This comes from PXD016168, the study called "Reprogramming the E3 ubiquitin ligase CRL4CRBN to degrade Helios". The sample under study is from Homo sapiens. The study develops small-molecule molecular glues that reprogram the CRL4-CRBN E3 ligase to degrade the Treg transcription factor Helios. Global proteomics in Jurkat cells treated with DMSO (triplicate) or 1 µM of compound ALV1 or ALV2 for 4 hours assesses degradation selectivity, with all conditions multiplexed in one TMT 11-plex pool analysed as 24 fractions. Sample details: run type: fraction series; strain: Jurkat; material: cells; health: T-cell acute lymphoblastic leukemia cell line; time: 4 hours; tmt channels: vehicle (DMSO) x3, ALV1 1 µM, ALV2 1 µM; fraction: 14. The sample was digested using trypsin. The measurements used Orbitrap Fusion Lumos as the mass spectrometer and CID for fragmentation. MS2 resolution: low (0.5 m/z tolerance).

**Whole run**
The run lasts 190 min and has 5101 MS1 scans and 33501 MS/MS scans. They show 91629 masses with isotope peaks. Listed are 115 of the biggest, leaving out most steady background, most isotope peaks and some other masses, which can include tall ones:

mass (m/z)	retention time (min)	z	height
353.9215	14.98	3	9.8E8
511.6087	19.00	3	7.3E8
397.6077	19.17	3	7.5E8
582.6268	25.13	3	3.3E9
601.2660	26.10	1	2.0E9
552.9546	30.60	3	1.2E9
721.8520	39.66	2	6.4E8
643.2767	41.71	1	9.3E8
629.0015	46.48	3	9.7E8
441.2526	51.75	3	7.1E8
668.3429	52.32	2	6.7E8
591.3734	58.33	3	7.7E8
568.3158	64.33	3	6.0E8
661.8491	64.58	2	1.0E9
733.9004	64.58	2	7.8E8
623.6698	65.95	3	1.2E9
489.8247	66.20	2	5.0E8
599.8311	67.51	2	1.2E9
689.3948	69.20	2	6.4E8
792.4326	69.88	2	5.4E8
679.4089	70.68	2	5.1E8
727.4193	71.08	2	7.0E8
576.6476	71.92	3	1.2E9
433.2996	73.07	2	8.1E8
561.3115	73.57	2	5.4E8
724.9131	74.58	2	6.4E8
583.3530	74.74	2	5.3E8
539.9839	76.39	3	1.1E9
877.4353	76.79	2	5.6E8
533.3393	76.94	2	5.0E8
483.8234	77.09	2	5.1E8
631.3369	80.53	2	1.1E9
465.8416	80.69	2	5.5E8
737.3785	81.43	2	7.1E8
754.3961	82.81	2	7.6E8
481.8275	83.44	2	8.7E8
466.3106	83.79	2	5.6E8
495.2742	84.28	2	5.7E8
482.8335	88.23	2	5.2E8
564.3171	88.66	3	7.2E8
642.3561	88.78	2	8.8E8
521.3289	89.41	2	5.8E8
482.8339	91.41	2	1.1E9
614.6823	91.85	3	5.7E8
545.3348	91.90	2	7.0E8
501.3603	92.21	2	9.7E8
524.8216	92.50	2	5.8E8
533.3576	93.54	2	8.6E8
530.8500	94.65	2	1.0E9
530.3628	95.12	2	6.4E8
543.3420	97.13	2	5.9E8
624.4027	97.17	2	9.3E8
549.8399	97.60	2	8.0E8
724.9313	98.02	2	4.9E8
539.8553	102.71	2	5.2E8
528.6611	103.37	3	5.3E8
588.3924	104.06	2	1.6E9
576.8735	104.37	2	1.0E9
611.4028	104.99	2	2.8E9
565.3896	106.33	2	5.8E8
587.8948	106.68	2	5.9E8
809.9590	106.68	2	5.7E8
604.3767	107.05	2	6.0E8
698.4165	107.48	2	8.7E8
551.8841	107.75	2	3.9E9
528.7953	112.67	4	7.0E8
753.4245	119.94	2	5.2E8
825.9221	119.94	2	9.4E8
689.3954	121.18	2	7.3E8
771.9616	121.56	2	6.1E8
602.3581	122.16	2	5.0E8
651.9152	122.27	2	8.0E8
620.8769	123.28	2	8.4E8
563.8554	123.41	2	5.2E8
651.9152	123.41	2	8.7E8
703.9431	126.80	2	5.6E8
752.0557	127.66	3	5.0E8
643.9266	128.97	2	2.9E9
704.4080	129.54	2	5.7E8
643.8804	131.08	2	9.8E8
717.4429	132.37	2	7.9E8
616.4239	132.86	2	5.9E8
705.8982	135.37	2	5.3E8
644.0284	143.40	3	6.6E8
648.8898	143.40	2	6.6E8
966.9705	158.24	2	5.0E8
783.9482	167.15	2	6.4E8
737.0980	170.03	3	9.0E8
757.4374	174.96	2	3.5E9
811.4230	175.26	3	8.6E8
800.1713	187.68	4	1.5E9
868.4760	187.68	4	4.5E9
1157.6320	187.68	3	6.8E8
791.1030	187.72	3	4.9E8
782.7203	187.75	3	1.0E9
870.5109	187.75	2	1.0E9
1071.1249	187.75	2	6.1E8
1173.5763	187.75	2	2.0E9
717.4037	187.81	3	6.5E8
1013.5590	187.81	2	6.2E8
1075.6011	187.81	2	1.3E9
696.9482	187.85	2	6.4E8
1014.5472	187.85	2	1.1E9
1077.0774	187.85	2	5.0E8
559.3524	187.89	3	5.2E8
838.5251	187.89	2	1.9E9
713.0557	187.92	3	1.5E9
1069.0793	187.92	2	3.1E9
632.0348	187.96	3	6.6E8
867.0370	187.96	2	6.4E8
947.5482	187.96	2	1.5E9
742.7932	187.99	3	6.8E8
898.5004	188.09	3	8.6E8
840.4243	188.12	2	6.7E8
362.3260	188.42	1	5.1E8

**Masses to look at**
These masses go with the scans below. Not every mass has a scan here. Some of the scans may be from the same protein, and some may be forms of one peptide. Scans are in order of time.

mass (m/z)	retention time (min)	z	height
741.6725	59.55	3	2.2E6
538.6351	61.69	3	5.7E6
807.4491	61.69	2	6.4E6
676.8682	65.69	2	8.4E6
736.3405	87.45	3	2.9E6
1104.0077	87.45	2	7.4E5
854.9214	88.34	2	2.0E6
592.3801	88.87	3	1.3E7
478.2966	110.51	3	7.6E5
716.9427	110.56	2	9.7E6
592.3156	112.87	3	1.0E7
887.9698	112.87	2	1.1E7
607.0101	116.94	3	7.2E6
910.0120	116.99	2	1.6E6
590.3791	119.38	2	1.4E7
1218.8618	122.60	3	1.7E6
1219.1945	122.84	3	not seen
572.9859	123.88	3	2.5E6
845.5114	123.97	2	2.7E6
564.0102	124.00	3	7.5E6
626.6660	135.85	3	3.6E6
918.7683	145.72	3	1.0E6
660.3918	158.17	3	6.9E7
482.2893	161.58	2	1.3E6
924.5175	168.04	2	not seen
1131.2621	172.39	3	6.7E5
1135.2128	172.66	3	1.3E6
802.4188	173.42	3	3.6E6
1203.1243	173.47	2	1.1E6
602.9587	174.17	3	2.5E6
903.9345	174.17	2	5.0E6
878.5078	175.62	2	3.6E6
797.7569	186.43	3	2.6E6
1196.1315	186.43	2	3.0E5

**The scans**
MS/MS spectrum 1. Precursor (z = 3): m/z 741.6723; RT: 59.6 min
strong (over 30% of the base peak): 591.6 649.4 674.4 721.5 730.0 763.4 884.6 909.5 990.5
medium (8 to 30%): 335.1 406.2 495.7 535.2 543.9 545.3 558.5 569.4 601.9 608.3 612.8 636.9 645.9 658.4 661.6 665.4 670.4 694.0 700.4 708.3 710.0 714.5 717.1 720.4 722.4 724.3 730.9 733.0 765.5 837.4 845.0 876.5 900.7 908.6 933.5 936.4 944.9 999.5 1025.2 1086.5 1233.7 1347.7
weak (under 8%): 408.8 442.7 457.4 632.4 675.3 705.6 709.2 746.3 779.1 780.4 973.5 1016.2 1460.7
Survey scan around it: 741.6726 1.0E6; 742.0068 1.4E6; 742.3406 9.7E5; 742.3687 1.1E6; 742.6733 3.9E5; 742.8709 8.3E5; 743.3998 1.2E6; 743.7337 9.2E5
Labelled peaks:
335.1,y2
406.2,y3
457.4,b2
495.7,y9++
535.2,y4
558.5,b3
569.4,y10++
612.8,y11++
632.4,y5-NH3
636.9,b9-H2O++
645.9,b9++
649.4,y5
665.4,b10-H2O++
670.4,y12++
674.4,b10++
721.5,b4
722.4,b4 iso1
746.3,y6-NH3
763.4,y6
779.1,b12-H2O++
845.0,b13++
876.5,y7
884.6,b5
900.7,b14-H2O++
909.5,b14++
933.5,y8
944.9,b15++
973.5,y9-NH3
990.5,y9
999.5,b6
1016.2,b16-H2O++
1025.2,b16++
1086.5,b7
1233.7,b8
1347.7,b10
1460.7,b11
Candidates:
1. [TMT6plex]-NITYYDSM[Oxidation]GGINNEAC[Carbamidomethyl]R (prob. 0.99)

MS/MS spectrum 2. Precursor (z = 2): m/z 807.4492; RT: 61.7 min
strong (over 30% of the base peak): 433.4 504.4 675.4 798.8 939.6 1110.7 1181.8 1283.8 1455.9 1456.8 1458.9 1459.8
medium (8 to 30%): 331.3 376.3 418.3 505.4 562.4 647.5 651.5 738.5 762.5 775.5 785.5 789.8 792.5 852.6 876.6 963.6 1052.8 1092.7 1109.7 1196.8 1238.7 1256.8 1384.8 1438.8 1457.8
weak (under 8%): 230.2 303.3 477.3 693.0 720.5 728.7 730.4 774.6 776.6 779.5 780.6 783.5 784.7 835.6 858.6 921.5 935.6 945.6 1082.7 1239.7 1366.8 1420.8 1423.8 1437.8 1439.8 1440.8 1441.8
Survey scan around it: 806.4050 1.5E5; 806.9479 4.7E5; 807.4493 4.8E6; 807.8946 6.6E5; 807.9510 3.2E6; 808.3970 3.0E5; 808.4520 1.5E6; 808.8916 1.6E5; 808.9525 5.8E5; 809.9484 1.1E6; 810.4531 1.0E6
Labelled peaks:
303.3,a1
331.3,b1
376.3,y1
418.3,b2
433.4,y2
477.3,a3
504.4,y3
505.4,b3
562.4,b4
647.5,a5
651.5,y4
675.4,b5
720.5,y5-H2O
738.5,y5
762.5,b6
798.8,precursor-H2O++
835.6,y6-NH3
852.6,y6
858.6,b7-H2O
876.6,b7
921.5,y7-H2O
935.6,a8
939.6,y7
945.6,b8-H2O
963.6,b8
1052.8,y8
1082.7,a9
1092.7,b9-H2O or y9-NH3
1109.7,y9
1110.7,b9
1181.8,b10
1196.8,y10
1238.7,b11
1239.7,b11 iso1
1283.8,y11
Candidates:
1. [TMT6plex]-TSSGLSNSFAGK[TMT6plex] (prob. 0.99)

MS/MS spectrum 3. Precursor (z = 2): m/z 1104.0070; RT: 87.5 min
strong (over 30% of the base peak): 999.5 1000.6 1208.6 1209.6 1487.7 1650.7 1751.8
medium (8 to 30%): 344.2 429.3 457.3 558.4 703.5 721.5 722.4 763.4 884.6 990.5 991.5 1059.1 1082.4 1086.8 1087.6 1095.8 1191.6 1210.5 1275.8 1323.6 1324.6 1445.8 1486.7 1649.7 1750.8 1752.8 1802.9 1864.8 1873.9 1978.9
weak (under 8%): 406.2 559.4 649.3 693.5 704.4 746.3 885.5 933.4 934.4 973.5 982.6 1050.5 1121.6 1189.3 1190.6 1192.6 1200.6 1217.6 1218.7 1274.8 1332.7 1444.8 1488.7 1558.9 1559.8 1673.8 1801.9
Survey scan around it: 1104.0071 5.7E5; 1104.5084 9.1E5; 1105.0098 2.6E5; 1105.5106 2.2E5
Against scan 1, this peptide measures about 16.00 Da lighter. Recurring here: that scan's b4, b5, b6, y3, y5, y6, y8 and y9. Shifted by that mass: that scan's b8 to 1217.6, b11 to 1444.8.
Labelled peaks:
344.2,b1
406.2,y3
429.3,a2
457.3,b2
558.4,b3
559.4,b3 iso1
649.3,y5
693.5,a4
703.5,b4-H2O
721.5,b4
722.4,b4 iso1
746.3,y6-NH3
763.4,y6
884.6,b5
885.5,b5 iso1
933.4,y8
973.5,y9-NH3
982.6,b6-NH3
990.5,y9
999.5,b6
1121.6,y10
1190.6,y11-H2O
1191.6,y11-NH3
1192.6,y11-NH3 iso1
1200.6,b8-NH3
1208.6,y11
1217.6,b8
1274.8,b9
1323.6,y12
1444.8,b11
1486.7,y13
1558.9,b12
1559.8,b12 iso1
1649.7,y14
1750.8,y15
1801.9,b14
Candidates:
1. [TMT6plex]-NITYYDSMGGINNEAC[Carbamidomethyl]R (prob. 0.99)

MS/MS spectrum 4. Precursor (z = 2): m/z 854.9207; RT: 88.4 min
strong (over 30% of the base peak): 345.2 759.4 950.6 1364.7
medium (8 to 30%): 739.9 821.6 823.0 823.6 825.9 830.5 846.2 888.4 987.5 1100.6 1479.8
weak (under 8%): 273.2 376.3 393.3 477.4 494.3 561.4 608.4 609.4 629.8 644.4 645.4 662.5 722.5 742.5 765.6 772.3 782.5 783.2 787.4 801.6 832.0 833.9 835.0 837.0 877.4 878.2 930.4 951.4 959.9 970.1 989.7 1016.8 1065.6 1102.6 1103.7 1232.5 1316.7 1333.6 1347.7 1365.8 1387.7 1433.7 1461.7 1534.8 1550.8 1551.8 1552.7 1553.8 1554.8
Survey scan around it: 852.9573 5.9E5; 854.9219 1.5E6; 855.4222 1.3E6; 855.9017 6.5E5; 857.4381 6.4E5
Labelled peaks:
345.2,b1
376.3,y3-NH3
393.3,y3
609.4,y5
644.4,b4
722.5,y6
742.5,b5-NH3
759.4,b5
821.6,y7
846.2,precursor-H2O++
888.4,b6
950.6,y8
951.4,y8 iso1
987.5,b7
1065.6,y9
1100.6,b8
1316.7,b10
1347.7,y12-NH3
1364.7,y12
1365.8,y12 iso1
1387.7,b11
1534.8,b12
Candidates:
1. [TMT6plex]-N[Deamidated]GNQDEVLSEAFR (prob. 0.98)

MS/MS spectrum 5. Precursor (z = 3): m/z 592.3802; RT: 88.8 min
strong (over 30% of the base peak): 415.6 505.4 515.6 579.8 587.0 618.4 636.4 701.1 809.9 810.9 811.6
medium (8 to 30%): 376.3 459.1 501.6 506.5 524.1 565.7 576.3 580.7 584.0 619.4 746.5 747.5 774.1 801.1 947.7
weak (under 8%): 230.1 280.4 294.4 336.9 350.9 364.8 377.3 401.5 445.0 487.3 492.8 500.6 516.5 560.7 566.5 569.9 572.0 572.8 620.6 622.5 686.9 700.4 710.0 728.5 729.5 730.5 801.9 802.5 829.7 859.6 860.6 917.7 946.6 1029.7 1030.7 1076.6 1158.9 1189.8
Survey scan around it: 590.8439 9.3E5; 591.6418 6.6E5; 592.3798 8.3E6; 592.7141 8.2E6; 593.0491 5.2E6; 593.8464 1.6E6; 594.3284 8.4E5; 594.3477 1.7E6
Labelled peaks:
294.4,b1++
350.9,b2++
376.3,y1
377.3,y1 iso1
415.6,b3++
459.1,b4++
487.3,y2-H2O
505.4,y2
515.6,b5++
579.8,b6++
618.4,y3
636.4,b7++
746.5,y4
811.6,b3-H2O
829.7,b3
859.6,y5
946.6,y6
1029.7,b5
Candidates:
1. [TMT6plex]-K[TMT6plex]IESLQLEK[TMT6plex] (prob. 0.99)

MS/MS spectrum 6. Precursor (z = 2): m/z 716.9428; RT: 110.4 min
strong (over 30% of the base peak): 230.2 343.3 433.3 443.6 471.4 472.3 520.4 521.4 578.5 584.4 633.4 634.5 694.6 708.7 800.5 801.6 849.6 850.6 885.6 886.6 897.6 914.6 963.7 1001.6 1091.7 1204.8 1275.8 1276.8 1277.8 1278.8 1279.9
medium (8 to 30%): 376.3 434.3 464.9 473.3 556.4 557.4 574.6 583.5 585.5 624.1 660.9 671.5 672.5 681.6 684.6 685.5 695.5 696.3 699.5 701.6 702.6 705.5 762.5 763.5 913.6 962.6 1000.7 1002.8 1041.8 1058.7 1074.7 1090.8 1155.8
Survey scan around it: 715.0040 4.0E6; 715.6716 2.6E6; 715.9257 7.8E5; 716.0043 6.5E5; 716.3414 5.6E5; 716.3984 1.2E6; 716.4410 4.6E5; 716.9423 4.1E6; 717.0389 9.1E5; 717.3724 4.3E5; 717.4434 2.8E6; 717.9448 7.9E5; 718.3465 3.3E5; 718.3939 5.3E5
Labelled peaks:
343.3,b1
376.3,y1
433.3,y2
471.4,b2
520.4,y3
556.4,a3
584.4,b3
633.4,y4
671.5,b4
762.5,y5
800.5,b5
849.6,y6
913.6,b6
962.6,y7
1000.7,b7
1090.8,y8
Candidates:
1. [TMT6plex]-LQISELSGK[TMT6plex] (prob. 0.99)

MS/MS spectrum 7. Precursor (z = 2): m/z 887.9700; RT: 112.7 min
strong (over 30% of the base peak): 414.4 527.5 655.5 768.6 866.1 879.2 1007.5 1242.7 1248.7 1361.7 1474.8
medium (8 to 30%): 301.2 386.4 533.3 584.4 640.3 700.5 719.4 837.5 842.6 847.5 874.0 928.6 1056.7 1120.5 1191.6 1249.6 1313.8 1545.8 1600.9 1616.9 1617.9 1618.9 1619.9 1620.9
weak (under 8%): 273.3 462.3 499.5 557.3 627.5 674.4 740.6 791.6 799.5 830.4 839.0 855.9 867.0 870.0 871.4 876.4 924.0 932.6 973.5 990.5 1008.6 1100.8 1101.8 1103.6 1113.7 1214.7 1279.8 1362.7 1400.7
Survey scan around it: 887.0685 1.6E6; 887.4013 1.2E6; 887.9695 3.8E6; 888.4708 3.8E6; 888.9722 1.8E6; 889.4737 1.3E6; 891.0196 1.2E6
Labelled peaks:
273.3,a1
301.2,b1
386.4,a2
414.4,b2
462.3,y4
499.5,a3
527.5,b3
533.3,y5
584.4,b4
627.5,a5
655.5,b5
719.4,y7
740.6,a6
768.6,b6
830.4,y8-NH3
847.5,y8
879.2,precursor-H2O++
928.6,b7
990.5,y9-NH3
1007.5,y9
1008.6,y9 iso1
1056.7,b8
1103.6,y10-NH3
1113.7,b9
1120.5,y10
1191.6,y11
1214.7,a10
1242.7,b10
1248.7,y12
1249.6,y12 iso1
1313.8,b11
1361.7,y13
1362.7,y13 iso1
1400.7,b12
1474.8,y14
1600.9,b14
Candidates:
1. [TMT6plex]-ALLGALC[Carbamidomethyl]QGEASAER (prob. 0.99)

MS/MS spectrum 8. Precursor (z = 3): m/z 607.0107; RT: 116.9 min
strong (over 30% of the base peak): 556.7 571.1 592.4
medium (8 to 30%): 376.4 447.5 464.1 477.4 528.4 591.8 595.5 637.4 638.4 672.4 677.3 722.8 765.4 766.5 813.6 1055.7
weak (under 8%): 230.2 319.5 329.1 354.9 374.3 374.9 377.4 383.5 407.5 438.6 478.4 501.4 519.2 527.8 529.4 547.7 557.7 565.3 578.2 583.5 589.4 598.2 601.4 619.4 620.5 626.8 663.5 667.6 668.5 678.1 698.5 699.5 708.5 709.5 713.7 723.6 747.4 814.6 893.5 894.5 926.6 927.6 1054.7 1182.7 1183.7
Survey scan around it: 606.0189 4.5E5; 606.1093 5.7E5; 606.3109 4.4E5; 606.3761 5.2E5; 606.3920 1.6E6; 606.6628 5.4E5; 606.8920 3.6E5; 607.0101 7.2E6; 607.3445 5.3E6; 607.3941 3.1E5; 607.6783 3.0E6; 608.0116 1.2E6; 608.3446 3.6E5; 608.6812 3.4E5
Labelled peaks:
354.9,y4++
376.4,y1
377.4,y1 iso1
447.5,y6++
464.1,b6++
477.4,y2
478.4,y2 iso1
527.8,b7++
556.7,b8++
591.8,b9++
619.4,y3-H2O
637.4,y3
698.5,b4
708.5,y4
709.5,y4 iso1
722.8,b11++
765.4,y5
813.6,b5
893.5,y6
926.6,b6
1054.7,b7
1182.7,b9
Candidates:
1. [TMT6plex]-INLQDLQGAC[Carbamidomethyl]TK[TMT6plex] (prob. 0.99)

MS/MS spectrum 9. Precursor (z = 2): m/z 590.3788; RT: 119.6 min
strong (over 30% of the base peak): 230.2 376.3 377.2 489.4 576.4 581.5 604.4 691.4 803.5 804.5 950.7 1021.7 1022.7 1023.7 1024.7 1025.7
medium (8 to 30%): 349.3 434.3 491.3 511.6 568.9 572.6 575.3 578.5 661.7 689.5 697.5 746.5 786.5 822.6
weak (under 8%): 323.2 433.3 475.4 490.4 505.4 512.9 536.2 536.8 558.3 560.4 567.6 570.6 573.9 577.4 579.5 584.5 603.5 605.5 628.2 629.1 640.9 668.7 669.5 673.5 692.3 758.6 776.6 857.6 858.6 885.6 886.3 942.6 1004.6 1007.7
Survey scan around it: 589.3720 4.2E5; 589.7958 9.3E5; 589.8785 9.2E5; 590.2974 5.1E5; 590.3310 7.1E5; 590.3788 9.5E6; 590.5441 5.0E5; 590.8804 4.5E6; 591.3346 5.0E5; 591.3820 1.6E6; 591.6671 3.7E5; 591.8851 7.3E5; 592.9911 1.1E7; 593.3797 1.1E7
Labelled peaks:
349.3,a1
376.3,y1
434.3,b2
489.4,y2
490.4,y2 iso1
491.3,b3
576.4,y3
577.4,y3 iso1
581.5,precursor-H2O++
604.4,b4
605.5,b4 iso1
673.5,b5-H2O
689.5,y4
691.4,b5
692.3,b5 iso1
746.5,y5
776.6,a6
786.5,b6-H2O or y6-NH3
803.5,y6
Candidates:
1. [TMT6plex]-FGGLSIK[TMT6plex] (prob. 0.99)

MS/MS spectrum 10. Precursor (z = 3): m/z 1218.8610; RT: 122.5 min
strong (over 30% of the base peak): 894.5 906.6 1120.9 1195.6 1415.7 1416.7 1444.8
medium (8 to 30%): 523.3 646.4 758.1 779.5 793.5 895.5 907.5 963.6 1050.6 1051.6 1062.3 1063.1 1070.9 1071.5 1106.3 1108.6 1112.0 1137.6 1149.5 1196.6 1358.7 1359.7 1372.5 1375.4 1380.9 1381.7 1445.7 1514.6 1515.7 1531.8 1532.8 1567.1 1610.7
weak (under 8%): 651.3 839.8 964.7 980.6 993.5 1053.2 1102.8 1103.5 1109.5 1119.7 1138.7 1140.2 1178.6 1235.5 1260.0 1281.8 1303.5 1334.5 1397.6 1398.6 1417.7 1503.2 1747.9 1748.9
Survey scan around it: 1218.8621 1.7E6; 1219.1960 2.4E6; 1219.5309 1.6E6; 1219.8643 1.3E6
Labelled peaks:
523.3,y5
646.4,b4
651.3,y6
758.1,y14++
779.5,y7
793.5,b5
894.5,y8
895.5,y8 iso1
906.6,b6
907.5,b6 iso1
963.6,b7
964.7,b7 iso1
980.6,b17-H2O++
993.5,y9
1050.6,b8
1051.6,b8 iso1
1062.3,b18-H2O++ or y19++
1070.9,b18++
1106.3,y20++
1108.6,y10
1109.5,y10 iso1
1119.7,b9-H2O
1120.9,b19++
1137.6,b9
1138.7,b9 iso1
1140.2,b20-H2O++
1195.6,y11
1196.6,y11 iso1
1281.8,b11
1358.7,y12
1359.7,y12 iso1
1375.4,y26++
1415.7,y13
1416.7,y13 iso1
1444.8,b12
1445.7,b12 iso1
1514.6,y14
1515.7,y14 iso1
1531.8,b13
1532.8,b13 iso1
1567.1,b27++
1610.7,b28++
1747.9,b15
1748.9,b15 iso1
Candidates:
1. [TMT6plex]-ATEDFLGSSSGYSSEDDYVGYSDVDQQSSSSR (prob. 0.99)

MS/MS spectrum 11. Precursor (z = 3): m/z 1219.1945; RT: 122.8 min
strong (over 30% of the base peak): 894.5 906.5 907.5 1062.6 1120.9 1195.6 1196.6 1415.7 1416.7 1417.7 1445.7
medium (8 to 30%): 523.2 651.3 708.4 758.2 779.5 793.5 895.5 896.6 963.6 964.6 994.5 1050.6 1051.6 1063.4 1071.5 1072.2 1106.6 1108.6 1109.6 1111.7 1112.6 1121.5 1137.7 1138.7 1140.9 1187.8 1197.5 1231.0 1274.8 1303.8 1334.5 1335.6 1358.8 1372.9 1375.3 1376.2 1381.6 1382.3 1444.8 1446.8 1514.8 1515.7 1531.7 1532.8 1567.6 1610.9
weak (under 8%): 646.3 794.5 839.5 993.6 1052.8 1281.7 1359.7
Labelled peaks:
523.2,y5
646.3,b4
651.3,y6
708.4,y13++
779.5,y7
793.5,b5
794.5,b5 iso1
839.5,y15++
894.5,y8
895.5,y8 iso1
906.5,b6
907.5,b6 iso1
963.6,b7
964.6,b7 iso1
993.6,y9
1050.6,b8
1051.6,b8 iso1
1062.6,y19++
1108.6,y10
1111.7,b19-H2O++
1120.9,b19++
1137.7,b9
1187.8,y21++
1195.6,y11
1196.6,y11 iso1
1281.7,b11
1358.8,y12
1359.7,y12 iso1
1375.3,y26++
1415.7,y13
1444.8,b12
1514.8,y14
1515.7,y14 iso1
1531.7,b13
Candidates:
1. [TMT6plex]-ATEDFLGSSSGYSSEDDYVGYSDVDQQSSSSR as its M+1 isotope (prob. 0.30)
2. anything else (prob. 0.70)

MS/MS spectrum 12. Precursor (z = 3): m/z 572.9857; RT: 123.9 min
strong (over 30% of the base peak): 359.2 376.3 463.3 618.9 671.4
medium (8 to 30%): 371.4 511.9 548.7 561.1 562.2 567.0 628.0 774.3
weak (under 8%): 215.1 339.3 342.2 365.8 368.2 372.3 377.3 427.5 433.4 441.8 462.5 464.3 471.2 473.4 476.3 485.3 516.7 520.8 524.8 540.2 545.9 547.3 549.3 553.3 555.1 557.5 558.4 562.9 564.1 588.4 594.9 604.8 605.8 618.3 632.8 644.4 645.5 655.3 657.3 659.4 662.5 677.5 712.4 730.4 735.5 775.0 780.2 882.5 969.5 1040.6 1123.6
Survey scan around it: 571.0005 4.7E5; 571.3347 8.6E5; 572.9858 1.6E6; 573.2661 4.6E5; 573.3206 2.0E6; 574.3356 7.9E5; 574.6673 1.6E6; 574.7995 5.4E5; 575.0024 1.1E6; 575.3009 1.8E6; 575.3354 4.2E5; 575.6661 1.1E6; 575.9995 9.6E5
Labelled peaks:
376.3,y1
377.3,y1 iso1
441.8,b5++
463.3,y2
464.3,y2 iso1
485.3,b6++
511.9,b7-H2O++
520.8,b7++
567.0,precursor-H2O+++
618.9,b9-H2O++
628.0,b9++
671.4,b10++
677.5,y4
735.5,b4
882.5,b5
969.5,b6
1040.6,b7
1123.6,b8-H2O
Candidates:
1. [TMT6plex]-QVMM[Oxidation]FSATLSK[TMT6plex] (prob. 0.75)
2. [TMT6plex]-QVM[Oxidation]MFSATLSK[TMT6plex] (prob. 0.20)

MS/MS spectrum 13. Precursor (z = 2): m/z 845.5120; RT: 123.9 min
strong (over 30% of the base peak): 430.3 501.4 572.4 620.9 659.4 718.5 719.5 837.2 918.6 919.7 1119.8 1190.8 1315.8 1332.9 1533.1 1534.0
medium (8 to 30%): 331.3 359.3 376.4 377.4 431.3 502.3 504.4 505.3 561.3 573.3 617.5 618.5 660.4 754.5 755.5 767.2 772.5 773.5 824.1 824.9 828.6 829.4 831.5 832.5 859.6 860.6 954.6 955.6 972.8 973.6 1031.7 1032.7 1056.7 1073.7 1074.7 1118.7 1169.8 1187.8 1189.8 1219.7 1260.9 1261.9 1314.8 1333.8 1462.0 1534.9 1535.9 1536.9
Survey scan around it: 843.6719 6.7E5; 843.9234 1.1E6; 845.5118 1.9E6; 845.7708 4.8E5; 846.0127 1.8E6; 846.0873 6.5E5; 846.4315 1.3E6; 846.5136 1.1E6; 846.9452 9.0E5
Labelled peaks:
331.3,a1
359.3,b1
376.4,y1
377.4,y1 iso1
430.3,b2
431.3,b2 iso1
501.4,b3
502.3,b3 iso1
504.4,y2
572.4,b4
617.5,y3
659.4,b5
718.5,y4
754.5,b6-H2O
772.5,b6
859.6,b7
918.6,y6
954.6,b8-H2O
1031.7,y7
1073.7,b9
1118.7,y8
1189.8,y9
1260.9,y10
1314.8,b11
Candidates:
1. [TMT6plex]-EAAASLSLTLQK[TMT6plex] (prob. 0.99)

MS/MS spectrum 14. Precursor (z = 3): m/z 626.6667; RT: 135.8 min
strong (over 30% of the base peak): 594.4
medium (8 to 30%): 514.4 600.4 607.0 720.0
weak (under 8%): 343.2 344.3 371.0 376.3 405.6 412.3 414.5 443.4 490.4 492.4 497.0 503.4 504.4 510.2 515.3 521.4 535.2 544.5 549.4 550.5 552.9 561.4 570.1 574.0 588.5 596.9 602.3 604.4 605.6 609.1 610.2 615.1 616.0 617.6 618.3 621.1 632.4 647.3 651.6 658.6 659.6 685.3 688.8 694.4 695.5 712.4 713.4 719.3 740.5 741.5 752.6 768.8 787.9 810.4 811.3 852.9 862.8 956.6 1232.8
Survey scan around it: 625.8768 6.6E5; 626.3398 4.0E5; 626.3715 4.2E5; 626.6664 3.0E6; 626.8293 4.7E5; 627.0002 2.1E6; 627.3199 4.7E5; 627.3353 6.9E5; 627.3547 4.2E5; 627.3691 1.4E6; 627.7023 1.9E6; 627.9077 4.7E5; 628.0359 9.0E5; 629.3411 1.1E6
Labelled peaks:
343.2,y3
412.3,y4-H3PO4
514.4,b3
515.3,b3 iso1
549.4,y5-H3PO4
570.1,y9++
594.4,precursor-H3PO4+++
647.3,y5
712.4,y6-H3PO4
740.5,b5
810.4,y6
Candidates:
1. [TMT6plex]-NVALLSQLYHS[Phospho]PAR (prob. 0.98)

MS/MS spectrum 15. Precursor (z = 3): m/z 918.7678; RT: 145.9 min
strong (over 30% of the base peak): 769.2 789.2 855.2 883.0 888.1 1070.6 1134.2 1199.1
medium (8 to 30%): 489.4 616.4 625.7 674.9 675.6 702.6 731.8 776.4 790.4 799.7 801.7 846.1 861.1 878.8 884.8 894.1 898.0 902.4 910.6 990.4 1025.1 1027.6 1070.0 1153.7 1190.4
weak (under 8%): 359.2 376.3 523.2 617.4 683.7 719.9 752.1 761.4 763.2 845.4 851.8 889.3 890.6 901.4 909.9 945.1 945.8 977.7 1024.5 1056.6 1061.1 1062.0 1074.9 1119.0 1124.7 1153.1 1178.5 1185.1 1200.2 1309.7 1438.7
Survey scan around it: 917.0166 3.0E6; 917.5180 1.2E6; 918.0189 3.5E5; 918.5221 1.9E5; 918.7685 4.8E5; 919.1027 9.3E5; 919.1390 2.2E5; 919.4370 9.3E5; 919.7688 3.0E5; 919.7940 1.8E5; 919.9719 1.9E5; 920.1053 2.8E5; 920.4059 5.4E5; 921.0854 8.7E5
Labelled peaks:
359.2,y4
523.2,a3
616.4,y6
617.4,y6 iso1
625.7,b9++
674.9,b10++
731.8,b11++
776.4,y7
789.2,b12++
799.7,b18+++
845.4,b13++
861.1,b20+++
878.8,y15++
894.1,b21+++
909.9,b14++
990.4,b15++
1061.1,b16-H2O++
1070.0,b16++
1178.5,y10
Candidates:
1. [TMT6plex]-SYAPHVDHIVLDLEC[Carbamidomethyl]C[Carbamidomethyl]PC[Carbamidomethyl]PSVG (prob. 0.90)

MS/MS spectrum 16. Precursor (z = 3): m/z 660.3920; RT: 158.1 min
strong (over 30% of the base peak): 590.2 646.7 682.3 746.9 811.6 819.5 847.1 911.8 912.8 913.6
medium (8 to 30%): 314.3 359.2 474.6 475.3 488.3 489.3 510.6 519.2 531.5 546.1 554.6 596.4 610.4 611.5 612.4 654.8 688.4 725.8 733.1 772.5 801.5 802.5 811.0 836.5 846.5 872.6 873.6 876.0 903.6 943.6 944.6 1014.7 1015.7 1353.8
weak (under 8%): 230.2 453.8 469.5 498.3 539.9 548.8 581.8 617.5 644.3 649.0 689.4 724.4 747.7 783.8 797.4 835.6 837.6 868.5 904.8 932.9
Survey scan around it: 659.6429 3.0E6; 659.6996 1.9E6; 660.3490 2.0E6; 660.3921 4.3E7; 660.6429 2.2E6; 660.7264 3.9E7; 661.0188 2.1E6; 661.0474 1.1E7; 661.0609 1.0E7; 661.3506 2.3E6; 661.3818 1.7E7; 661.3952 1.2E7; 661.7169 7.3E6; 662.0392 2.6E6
Labelled peaks:
314.3,b4++
359.2,y3
488.3,y4
489.3,y4 iso1
519.2,b8++
554.6,b9++
590.2,b10++
610.4,b4-NH3
617.5,y5
646.7,b11++
682.3,b12++
688.4,y6
689.4,y6 iso1
724.4,b5
746.9,b13++
783.8,y15++
801.5,y7
811.0,b14++
835.6,b6-NH3
846.5,b15++
872.6,y8
943.6,y9
1014.7,y10
Candidates:
1. [TMT6plex]-LAGRPQLAAALAEEALR (prob. 0.99)

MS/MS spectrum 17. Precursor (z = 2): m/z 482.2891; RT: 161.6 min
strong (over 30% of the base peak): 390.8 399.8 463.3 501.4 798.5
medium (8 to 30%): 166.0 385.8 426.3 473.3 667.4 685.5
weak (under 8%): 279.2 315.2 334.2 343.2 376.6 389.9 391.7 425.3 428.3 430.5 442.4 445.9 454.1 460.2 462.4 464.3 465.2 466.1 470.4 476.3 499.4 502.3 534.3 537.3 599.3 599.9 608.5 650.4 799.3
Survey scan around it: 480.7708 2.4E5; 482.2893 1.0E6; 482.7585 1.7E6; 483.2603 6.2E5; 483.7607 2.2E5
Labelled peaks:
279.2,y2
430.5,b2
463.3,y4
464.3,y4 iso1
501.4,b3
502.3,b3 iso1
667.4,b5-H2O
685.5,b5
Candidates:
1. [TMT6plex]-ISAALPY (prob. 0.85)
2. anything else (prob. 0.15)

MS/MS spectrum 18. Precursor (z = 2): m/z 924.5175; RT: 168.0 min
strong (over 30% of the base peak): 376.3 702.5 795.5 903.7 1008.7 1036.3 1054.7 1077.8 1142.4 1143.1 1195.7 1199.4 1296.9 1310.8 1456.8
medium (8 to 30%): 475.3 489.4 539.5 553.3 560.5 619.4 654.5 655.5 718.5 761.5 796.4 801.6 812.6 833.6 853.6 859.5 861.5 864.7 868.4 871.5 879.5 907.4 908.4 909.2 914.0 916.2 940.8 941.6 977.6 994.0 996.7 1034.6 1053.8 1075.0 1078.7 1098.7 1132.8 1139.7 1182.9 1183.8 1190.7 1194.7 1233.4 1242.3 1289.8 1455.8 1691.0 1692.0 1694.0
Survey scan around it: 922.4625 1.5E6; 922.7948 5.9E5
Labelled peaks:
539.5,y5-H2O
553.3,b2
654.5,y6
795.5,b4
796.4,b4 iso1
853.6,y8
940.8,y9
941.6,y9 iso1
977.6,b6-H2O
1053.8,y10
1182.9,y11
1194.7,b8
1455.8,y13
Candidates:
1. [TMT6plex]-YC[Carbamidomethyl]IELSAQPVGLIR (prob. 0.75)
2. anything else (prob. 0.25)

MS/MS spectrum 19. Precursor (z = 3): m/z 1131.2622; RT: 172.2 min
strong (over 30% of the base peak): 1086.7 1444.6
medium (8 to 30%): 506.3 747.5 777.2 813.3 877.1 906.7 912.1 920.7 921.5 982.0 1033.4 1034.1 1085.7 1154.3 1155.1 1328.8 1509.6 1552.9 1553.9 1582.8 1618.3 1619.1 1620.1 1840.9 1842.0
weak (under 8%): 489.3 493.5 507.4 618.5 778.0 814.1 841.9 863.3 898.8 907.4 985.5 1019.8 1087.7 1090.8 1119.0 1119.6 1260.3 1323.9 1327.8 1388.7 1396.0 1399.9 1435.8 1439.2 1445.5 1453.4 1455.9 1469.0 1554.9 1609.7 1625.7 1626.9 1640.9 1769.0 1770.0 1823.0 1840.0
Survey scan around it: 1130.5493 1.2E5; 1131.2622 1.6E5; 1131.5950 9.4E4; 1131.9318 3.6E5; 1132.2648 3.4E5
Labelled peaks:
489.3,y2
493.5,b6++
506.3,b2
618.5,y3
747.5,y4
777.2,y14++
813.3,b12++
877.1,b14++
920.7,b15++
985.5,b6
1033.4,b18++
1034.1,y20++
1085.7,y7
1154.3,b22++
1327.8,y11
1455.9,y13
1552.9,y14
1553.9,y14 iso1
1823.0,b15-NH3
1840.0,b15
Candidates:
1. [TMT6plex]-FEPPREPGWLGEGASPGAGGGAPLQEELK[TMT6plex] (prob. 0.99)

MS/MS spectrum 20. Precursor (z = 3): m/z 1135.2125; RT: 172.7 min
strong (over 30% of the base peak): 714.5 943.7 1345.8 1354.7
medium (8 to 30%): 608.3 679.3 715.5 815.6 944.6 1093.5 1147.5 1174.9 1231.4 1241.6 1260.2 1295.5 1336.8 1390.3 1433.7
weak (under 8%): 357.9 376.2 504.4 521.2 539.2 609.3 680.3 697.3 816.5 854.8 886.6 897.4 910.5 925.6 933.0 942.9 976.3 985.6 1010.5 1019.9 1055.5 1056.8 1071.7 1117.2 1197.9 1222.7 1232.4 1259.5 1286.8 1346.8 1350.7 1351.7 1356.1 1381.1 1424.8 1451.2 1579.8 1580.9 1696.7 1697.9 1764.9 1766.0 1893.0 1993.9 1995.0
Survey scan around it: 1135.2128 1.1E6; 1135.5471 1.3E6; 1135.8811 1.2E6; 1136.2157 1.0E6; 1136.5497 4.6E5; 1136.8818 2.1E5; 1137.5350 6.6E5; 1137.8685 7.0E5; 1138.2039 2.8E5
Labelled peaks:
357.9,y4++
504.4,y2
521.2,b4-H2O
539.2,b4
608.3,b5-H2O
609.3,b5-H2O iso1
679.3,b6-H2O
680.3,b6-H2O iso1
697.3,b6
714.5,y4
715.5,y4 iso1
815.6,y5
816.5,y5 iso1
886.6,y6
897.4,b17++
925.6,y7-H2O
943.7,y7
944.6,y7 iso1
976.3,y15++
1056.8,y8
1093.5,b10-H2O
1147.5,y19++
1174.9,b21++
1197.9,y20++
1231.4,b22++
1241.6,y21++
1295.5,b12
1336.8,b25-H2O++
1345.8,b25++
1354.7,y23++
1433.7,y25++
1696.7,b16
1697.9,b16 iso1
Candidates:
1. [Acetyl]-MDSYSAPESTPSASSRPEDYFIGATPLQK[TMT6plex] (prob. 0.99)

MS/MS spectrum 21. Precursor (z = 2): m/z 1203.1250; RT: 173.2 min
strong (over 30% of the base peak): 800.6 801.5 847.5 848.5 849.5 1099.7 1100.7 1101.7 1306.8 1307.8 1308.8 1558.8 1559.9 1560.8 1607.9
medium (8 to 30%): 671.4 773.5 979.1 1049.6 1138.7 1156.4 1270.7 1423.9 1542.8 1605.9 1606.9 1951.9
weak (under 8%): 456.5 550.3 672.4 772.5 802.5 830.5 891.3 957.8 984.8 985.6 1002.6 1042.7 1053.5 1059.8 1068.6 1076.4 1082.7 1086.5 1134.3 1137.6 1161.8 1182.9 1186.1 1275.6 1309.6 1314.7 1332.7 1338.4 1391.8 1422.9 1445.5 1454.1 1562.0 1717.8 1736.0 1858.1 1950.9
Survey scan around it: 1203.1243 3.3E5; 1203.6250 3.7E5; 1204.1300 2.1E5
Labelled peaks:
456.5,b2
550.3,y4
671.4,b4
772.5,a5
800.6,b5
830.5,y7-NH3
847.5,y7
984.8,b7
985.6,b7 iso1
1049.6,y9
1082.7,b8-NH3
1099.7,b8
1138.7,b9-H2O
1306.8,y12
1558.8,b13
1605.9,y15
Candidates:
1. [TMT6plex]-LLSQEPSN[Deamidated]GISSDPTVFLDR (prob. 0.85)
2. anything else (prob. 0.15)

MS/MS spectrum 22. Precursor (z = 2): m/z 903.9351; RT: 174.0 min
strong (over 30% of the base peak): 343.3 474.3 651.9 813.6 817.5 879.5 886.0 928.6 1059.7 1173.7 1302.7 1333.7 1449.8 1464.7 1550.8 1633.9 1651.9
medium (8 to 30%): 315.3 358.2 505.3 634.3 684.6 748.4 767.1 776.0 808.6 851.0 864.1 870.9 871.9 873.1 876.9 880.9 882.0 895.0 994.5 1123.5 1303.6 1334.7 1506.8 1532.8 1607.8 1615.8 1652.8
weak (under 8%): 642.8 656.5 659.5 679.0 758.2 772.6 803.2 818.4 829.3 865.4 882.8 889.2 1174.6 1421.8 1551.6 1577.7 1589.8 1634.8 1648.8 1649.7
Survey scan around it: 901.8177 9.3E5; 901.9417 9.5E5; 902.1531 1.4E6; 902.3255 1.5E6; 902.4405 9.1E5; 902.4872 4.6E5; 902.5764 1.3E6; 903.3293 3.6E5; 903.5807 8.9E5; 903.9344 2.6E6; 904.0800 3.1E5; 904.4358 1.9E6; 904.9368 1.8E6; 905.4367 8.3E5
Labelled peaks:
315.3,a1
343.3,b1
358.2,y3
474.3,b2
505.3,y4
634.3,y5
656.5,a4
684.6,b4
748.4,y6
813.6,b5
879.5,y7
895.0,precursor-H2O++
928.6,b6
994.5,y8
1059.7,b7
1123.5,y9
1173.7,b8
1174.6,b8 iso1
1302.7,b9
1303.6,b9 iso1
1333.7,y11
1334.7,y11 iso1
1421.8,a10
1449.8,b10
1464.7,y12
1532.8,b11-H2O
1550.8,b11
1633.9,b12-H2O
1651.9,b12
1652.8,b12 iso1
Candidates:
1. [TMT6plex]-IMPLEDMNEFTTH (prob. 0.99)

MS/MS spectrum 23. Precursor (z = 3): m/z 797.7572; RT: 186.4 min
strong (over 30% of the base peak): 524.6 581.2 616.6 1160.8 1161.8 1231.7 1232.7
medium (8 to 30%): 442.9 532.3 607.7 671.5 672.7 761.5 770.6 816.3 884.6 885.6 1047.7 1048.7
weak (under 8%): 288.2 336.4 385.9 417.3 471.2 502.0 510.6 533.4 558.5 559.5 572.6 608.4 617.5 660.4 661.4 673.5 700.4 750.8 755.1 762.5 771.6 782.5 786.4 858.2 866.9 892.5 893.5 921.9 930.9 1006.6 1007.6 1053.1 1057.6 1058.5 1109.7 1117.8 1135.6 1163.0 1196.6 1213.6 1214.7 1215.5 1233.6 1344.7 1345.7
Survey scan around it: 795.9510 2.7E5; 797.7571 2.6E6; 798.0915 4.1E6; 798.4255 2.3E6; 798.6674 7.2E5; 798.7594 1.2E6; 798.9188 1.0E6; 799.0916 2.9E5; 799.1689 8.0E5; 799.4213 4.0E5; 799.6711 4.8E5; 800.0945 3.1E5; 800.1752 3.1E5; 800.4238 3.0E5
Labelled peaks:
288.2,y2
442.9,b6++
524.6,b7++
532.3,y4
533.4,y4 iso1
558.5,b3
559.5,b3 iso1
581.2,b8++
607.7,y10-H2O++ or y10-NH3++
616.6,y10++
660.4,y5
661.4,y5 iso1
671.5,b4
761.5,y6
762.5,y6 iso1
770.6,b5
771.6,b5 iso1
816.3,b12++
884.6,b6
885.6,b6 iso1
892.5,y7
893.5,y7 iso1
1006.6,y8
1007.6,y8 iso1
1047.7,b7
1048.7,b7 iso1
1160.8,b8
1213.6,y10-H2O
1214.7,y10-NH3
1215.5,y10-NH3 iso1
1231.7,y10
1344.7,y11
1345.7,y11 iso1
Candidates:
1. [TMT6plex]-TNLIVNYLPQNMTQDELR (prob. 0.99)

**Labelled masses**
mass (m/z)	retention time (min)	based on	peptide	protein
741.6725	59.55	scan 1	[TMT6plex]-NITYYDSM[Oxidation]GGINNEAC[Carbamidomethyl]R	SENP1
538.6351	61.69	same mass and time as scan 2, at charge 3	[TMT6plex]-TSSGLSNSFAGK[TMT6plex]	SENP1
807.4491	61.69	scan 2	[TMT6plex]-TSSGLSNSFAGK[TMT6plex]	SENP1
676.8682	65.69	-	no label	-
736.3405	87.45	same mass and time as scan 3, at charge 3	[TMT6plex]-NITYYDSMGGINNEAC[Carbamidomethyl]R	SENP1
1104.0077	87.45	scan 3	[TMT6plex]-NITYYDSMGGINNEAC[Carbamidomethyl]R	SENP1
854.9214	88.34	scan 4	[TMT6plex]-N[Deamidated]GNQDEVLSEAFR	SENP1
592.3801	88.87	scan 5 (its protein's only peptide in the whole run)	[TMT6plex]-K[TMT6plex]IESLQLEK[TMT6plex]	RASGRP1 (rests on one peptide)
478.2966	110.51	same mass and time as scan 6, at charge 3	[TMT6plex]-LQISELSGK[TMT6plex]	MTCL1
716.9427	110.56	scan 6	[TMT6plex]-LQISELSGK[TMT6plex]	MTCL1
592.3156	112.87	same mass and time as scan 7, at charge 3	[TMT6plex]-ALLGALC[Carbamidomethyl]QGEASAER	TARBP1
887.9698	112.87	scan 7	[TMT6plex]-ALLGALC[Carbamidomethyl]QGEASAER	TARBP1
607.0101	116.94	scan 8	[TMT6plex]-INLQDLQGAC[Carbamidomethyl]TK[TMT6plex]	HMGCR
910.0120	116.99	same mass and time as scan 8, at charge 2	[TMT6plex]-INLQDLQGAC[Carbamidomethyl]TK[TMT6plex]	HMGCR
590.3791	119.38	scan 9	[TMT6plex]-FGGLSIK[TMT6plex]	DDX39B (or a close relative)
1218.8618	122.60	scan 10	[TMT6plex]-ATEDFLGSSSGYSSEDDYVGYSDVDQQSSSSR	SUN2
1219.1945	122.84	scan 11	[TMT6plex]-ATEDFLGSSSGYSSEDDYVGYSDVDQQSSSSR as its M+1 isotope (only a guess)	SUN2, if the peptide is right
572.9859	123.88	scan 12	[TMT6plex]-QVMM[Oxidation]FSATLSK[TMT6plex] (site uncertain)	DDX39B
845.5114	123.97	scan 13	[TMT6plex]-EAAASLSLTLQK[TMT6plex]	SUN2
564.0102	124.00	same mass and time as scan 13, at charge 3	[TMT6plex]-EAAASLSLTLQK[TMT6plex]	SUN2
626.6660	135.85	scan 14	[TMT6plex]-NVALLSQLYHS[Phospho]PAR	ELAVL1
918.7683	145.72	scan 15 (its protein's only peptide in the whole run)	[TMT6plex]-SYAPHVDHIVLDLEC[Carbamidomethyl]C[Carbamidomethyl]PC[Carbamidomethyl]PSVG	TRMT12 (rests on one peptide)
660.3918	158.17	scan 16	[TMT6plex]-LAGRPQLAAALAEEALR	TARBP1
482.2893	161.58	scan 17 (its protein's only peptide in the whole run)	[TMT6plex]-ISAALPY	NCF4 (rests on one peptide)
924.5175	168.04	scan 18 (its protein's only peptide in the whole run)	[TMT6plex]-YC[Carbamidomethyl]IELSAQPVGLIR (uncertain)	BBS1, if the peptide is right (rests on one peptide)
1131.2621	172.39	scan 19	[TMT6plex]-FEPPREPGWLGEGASPGAGGGAPLQEELK[TMT6plex]	MTCL1
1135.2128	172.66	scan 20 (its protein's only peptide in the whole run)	[Acetyl]-MDSYSAPESTPSASSRPEDYFIGATPLQK[TMT6plex]	CENPL (rests on one peptide)
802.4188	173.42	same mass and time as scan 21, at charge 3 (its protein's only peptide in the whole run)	[TMT6plex]-LLSQEPSN[Deamidated]GISSDPTVFLDR	TNPO3 (rests on one peptide)
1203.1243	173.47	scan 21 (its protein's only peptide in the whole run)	[TMT6plex]-LLSQEPSN[Deamidated]GISSDPTVFLDR	TNPO3 (rests on one peptide)
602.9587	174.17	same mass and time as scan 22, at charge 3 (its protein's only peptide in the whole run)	[TMT6plex]-IMPLEDMNEFTTH	RPA2 (rests on one peptide)
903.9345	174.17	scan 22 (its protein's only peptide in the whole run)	[TMT6plex]-IMPLEDMNEFTTH	RPA2 (rests on one peptide)
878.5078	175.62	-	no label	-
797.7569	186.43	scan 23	[TMT6plex]-TNLIVNYLPQNMTQDELR	ELAVL1
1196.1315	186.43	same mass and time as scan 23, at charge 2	[TMT6plex]-TNLIVNYLPQNMTQDELR	ELAVL1

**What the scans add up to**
- Scans 1, 2, 3 and 4: 3 peptides of Sentrin-specific protease 1 (SENP1, Q9P0U3). These scans cover residues 125-136, 437-449 and 545-561 of its 644 residues.
- Scans 6 and 19: 2 peptides of Microtubule cross-linking factor 1 (MTCL1, Q9Y4B5). These scans cover residues 671-699 and 703-711 of its 1905 residues.
- Scans 7 and 16: 2 peptides of tRNA (guanosine(18)-2'-O)-methyltransferase TARBP1 (TARBP1, Q13395). These scans cover residues 18-32 and 110-126 of its 1621 residues.
- Scans 9 and 12: 2 peptides of Spliceosome RNA helicase DDX39B (DDX39B, Q13838). These scans cover residues 149-155 and 223-233 of its 428 residues. 1 of the peptides could also come from a close relative.
- Scans 10 and 13: 2 peptides of SUN domain-containing protein 2 (SUN2, Q9UH99). These scans cover residues 123-154 and 506-517 of its 717 residues. Scan 11 may belong here too.
- Scans 14 and 23: 2 peptides of ELAV-like protein 1 (ELAVL1, Q15717). These scans cover residues 20-37 and 192-205 of its 326 residues.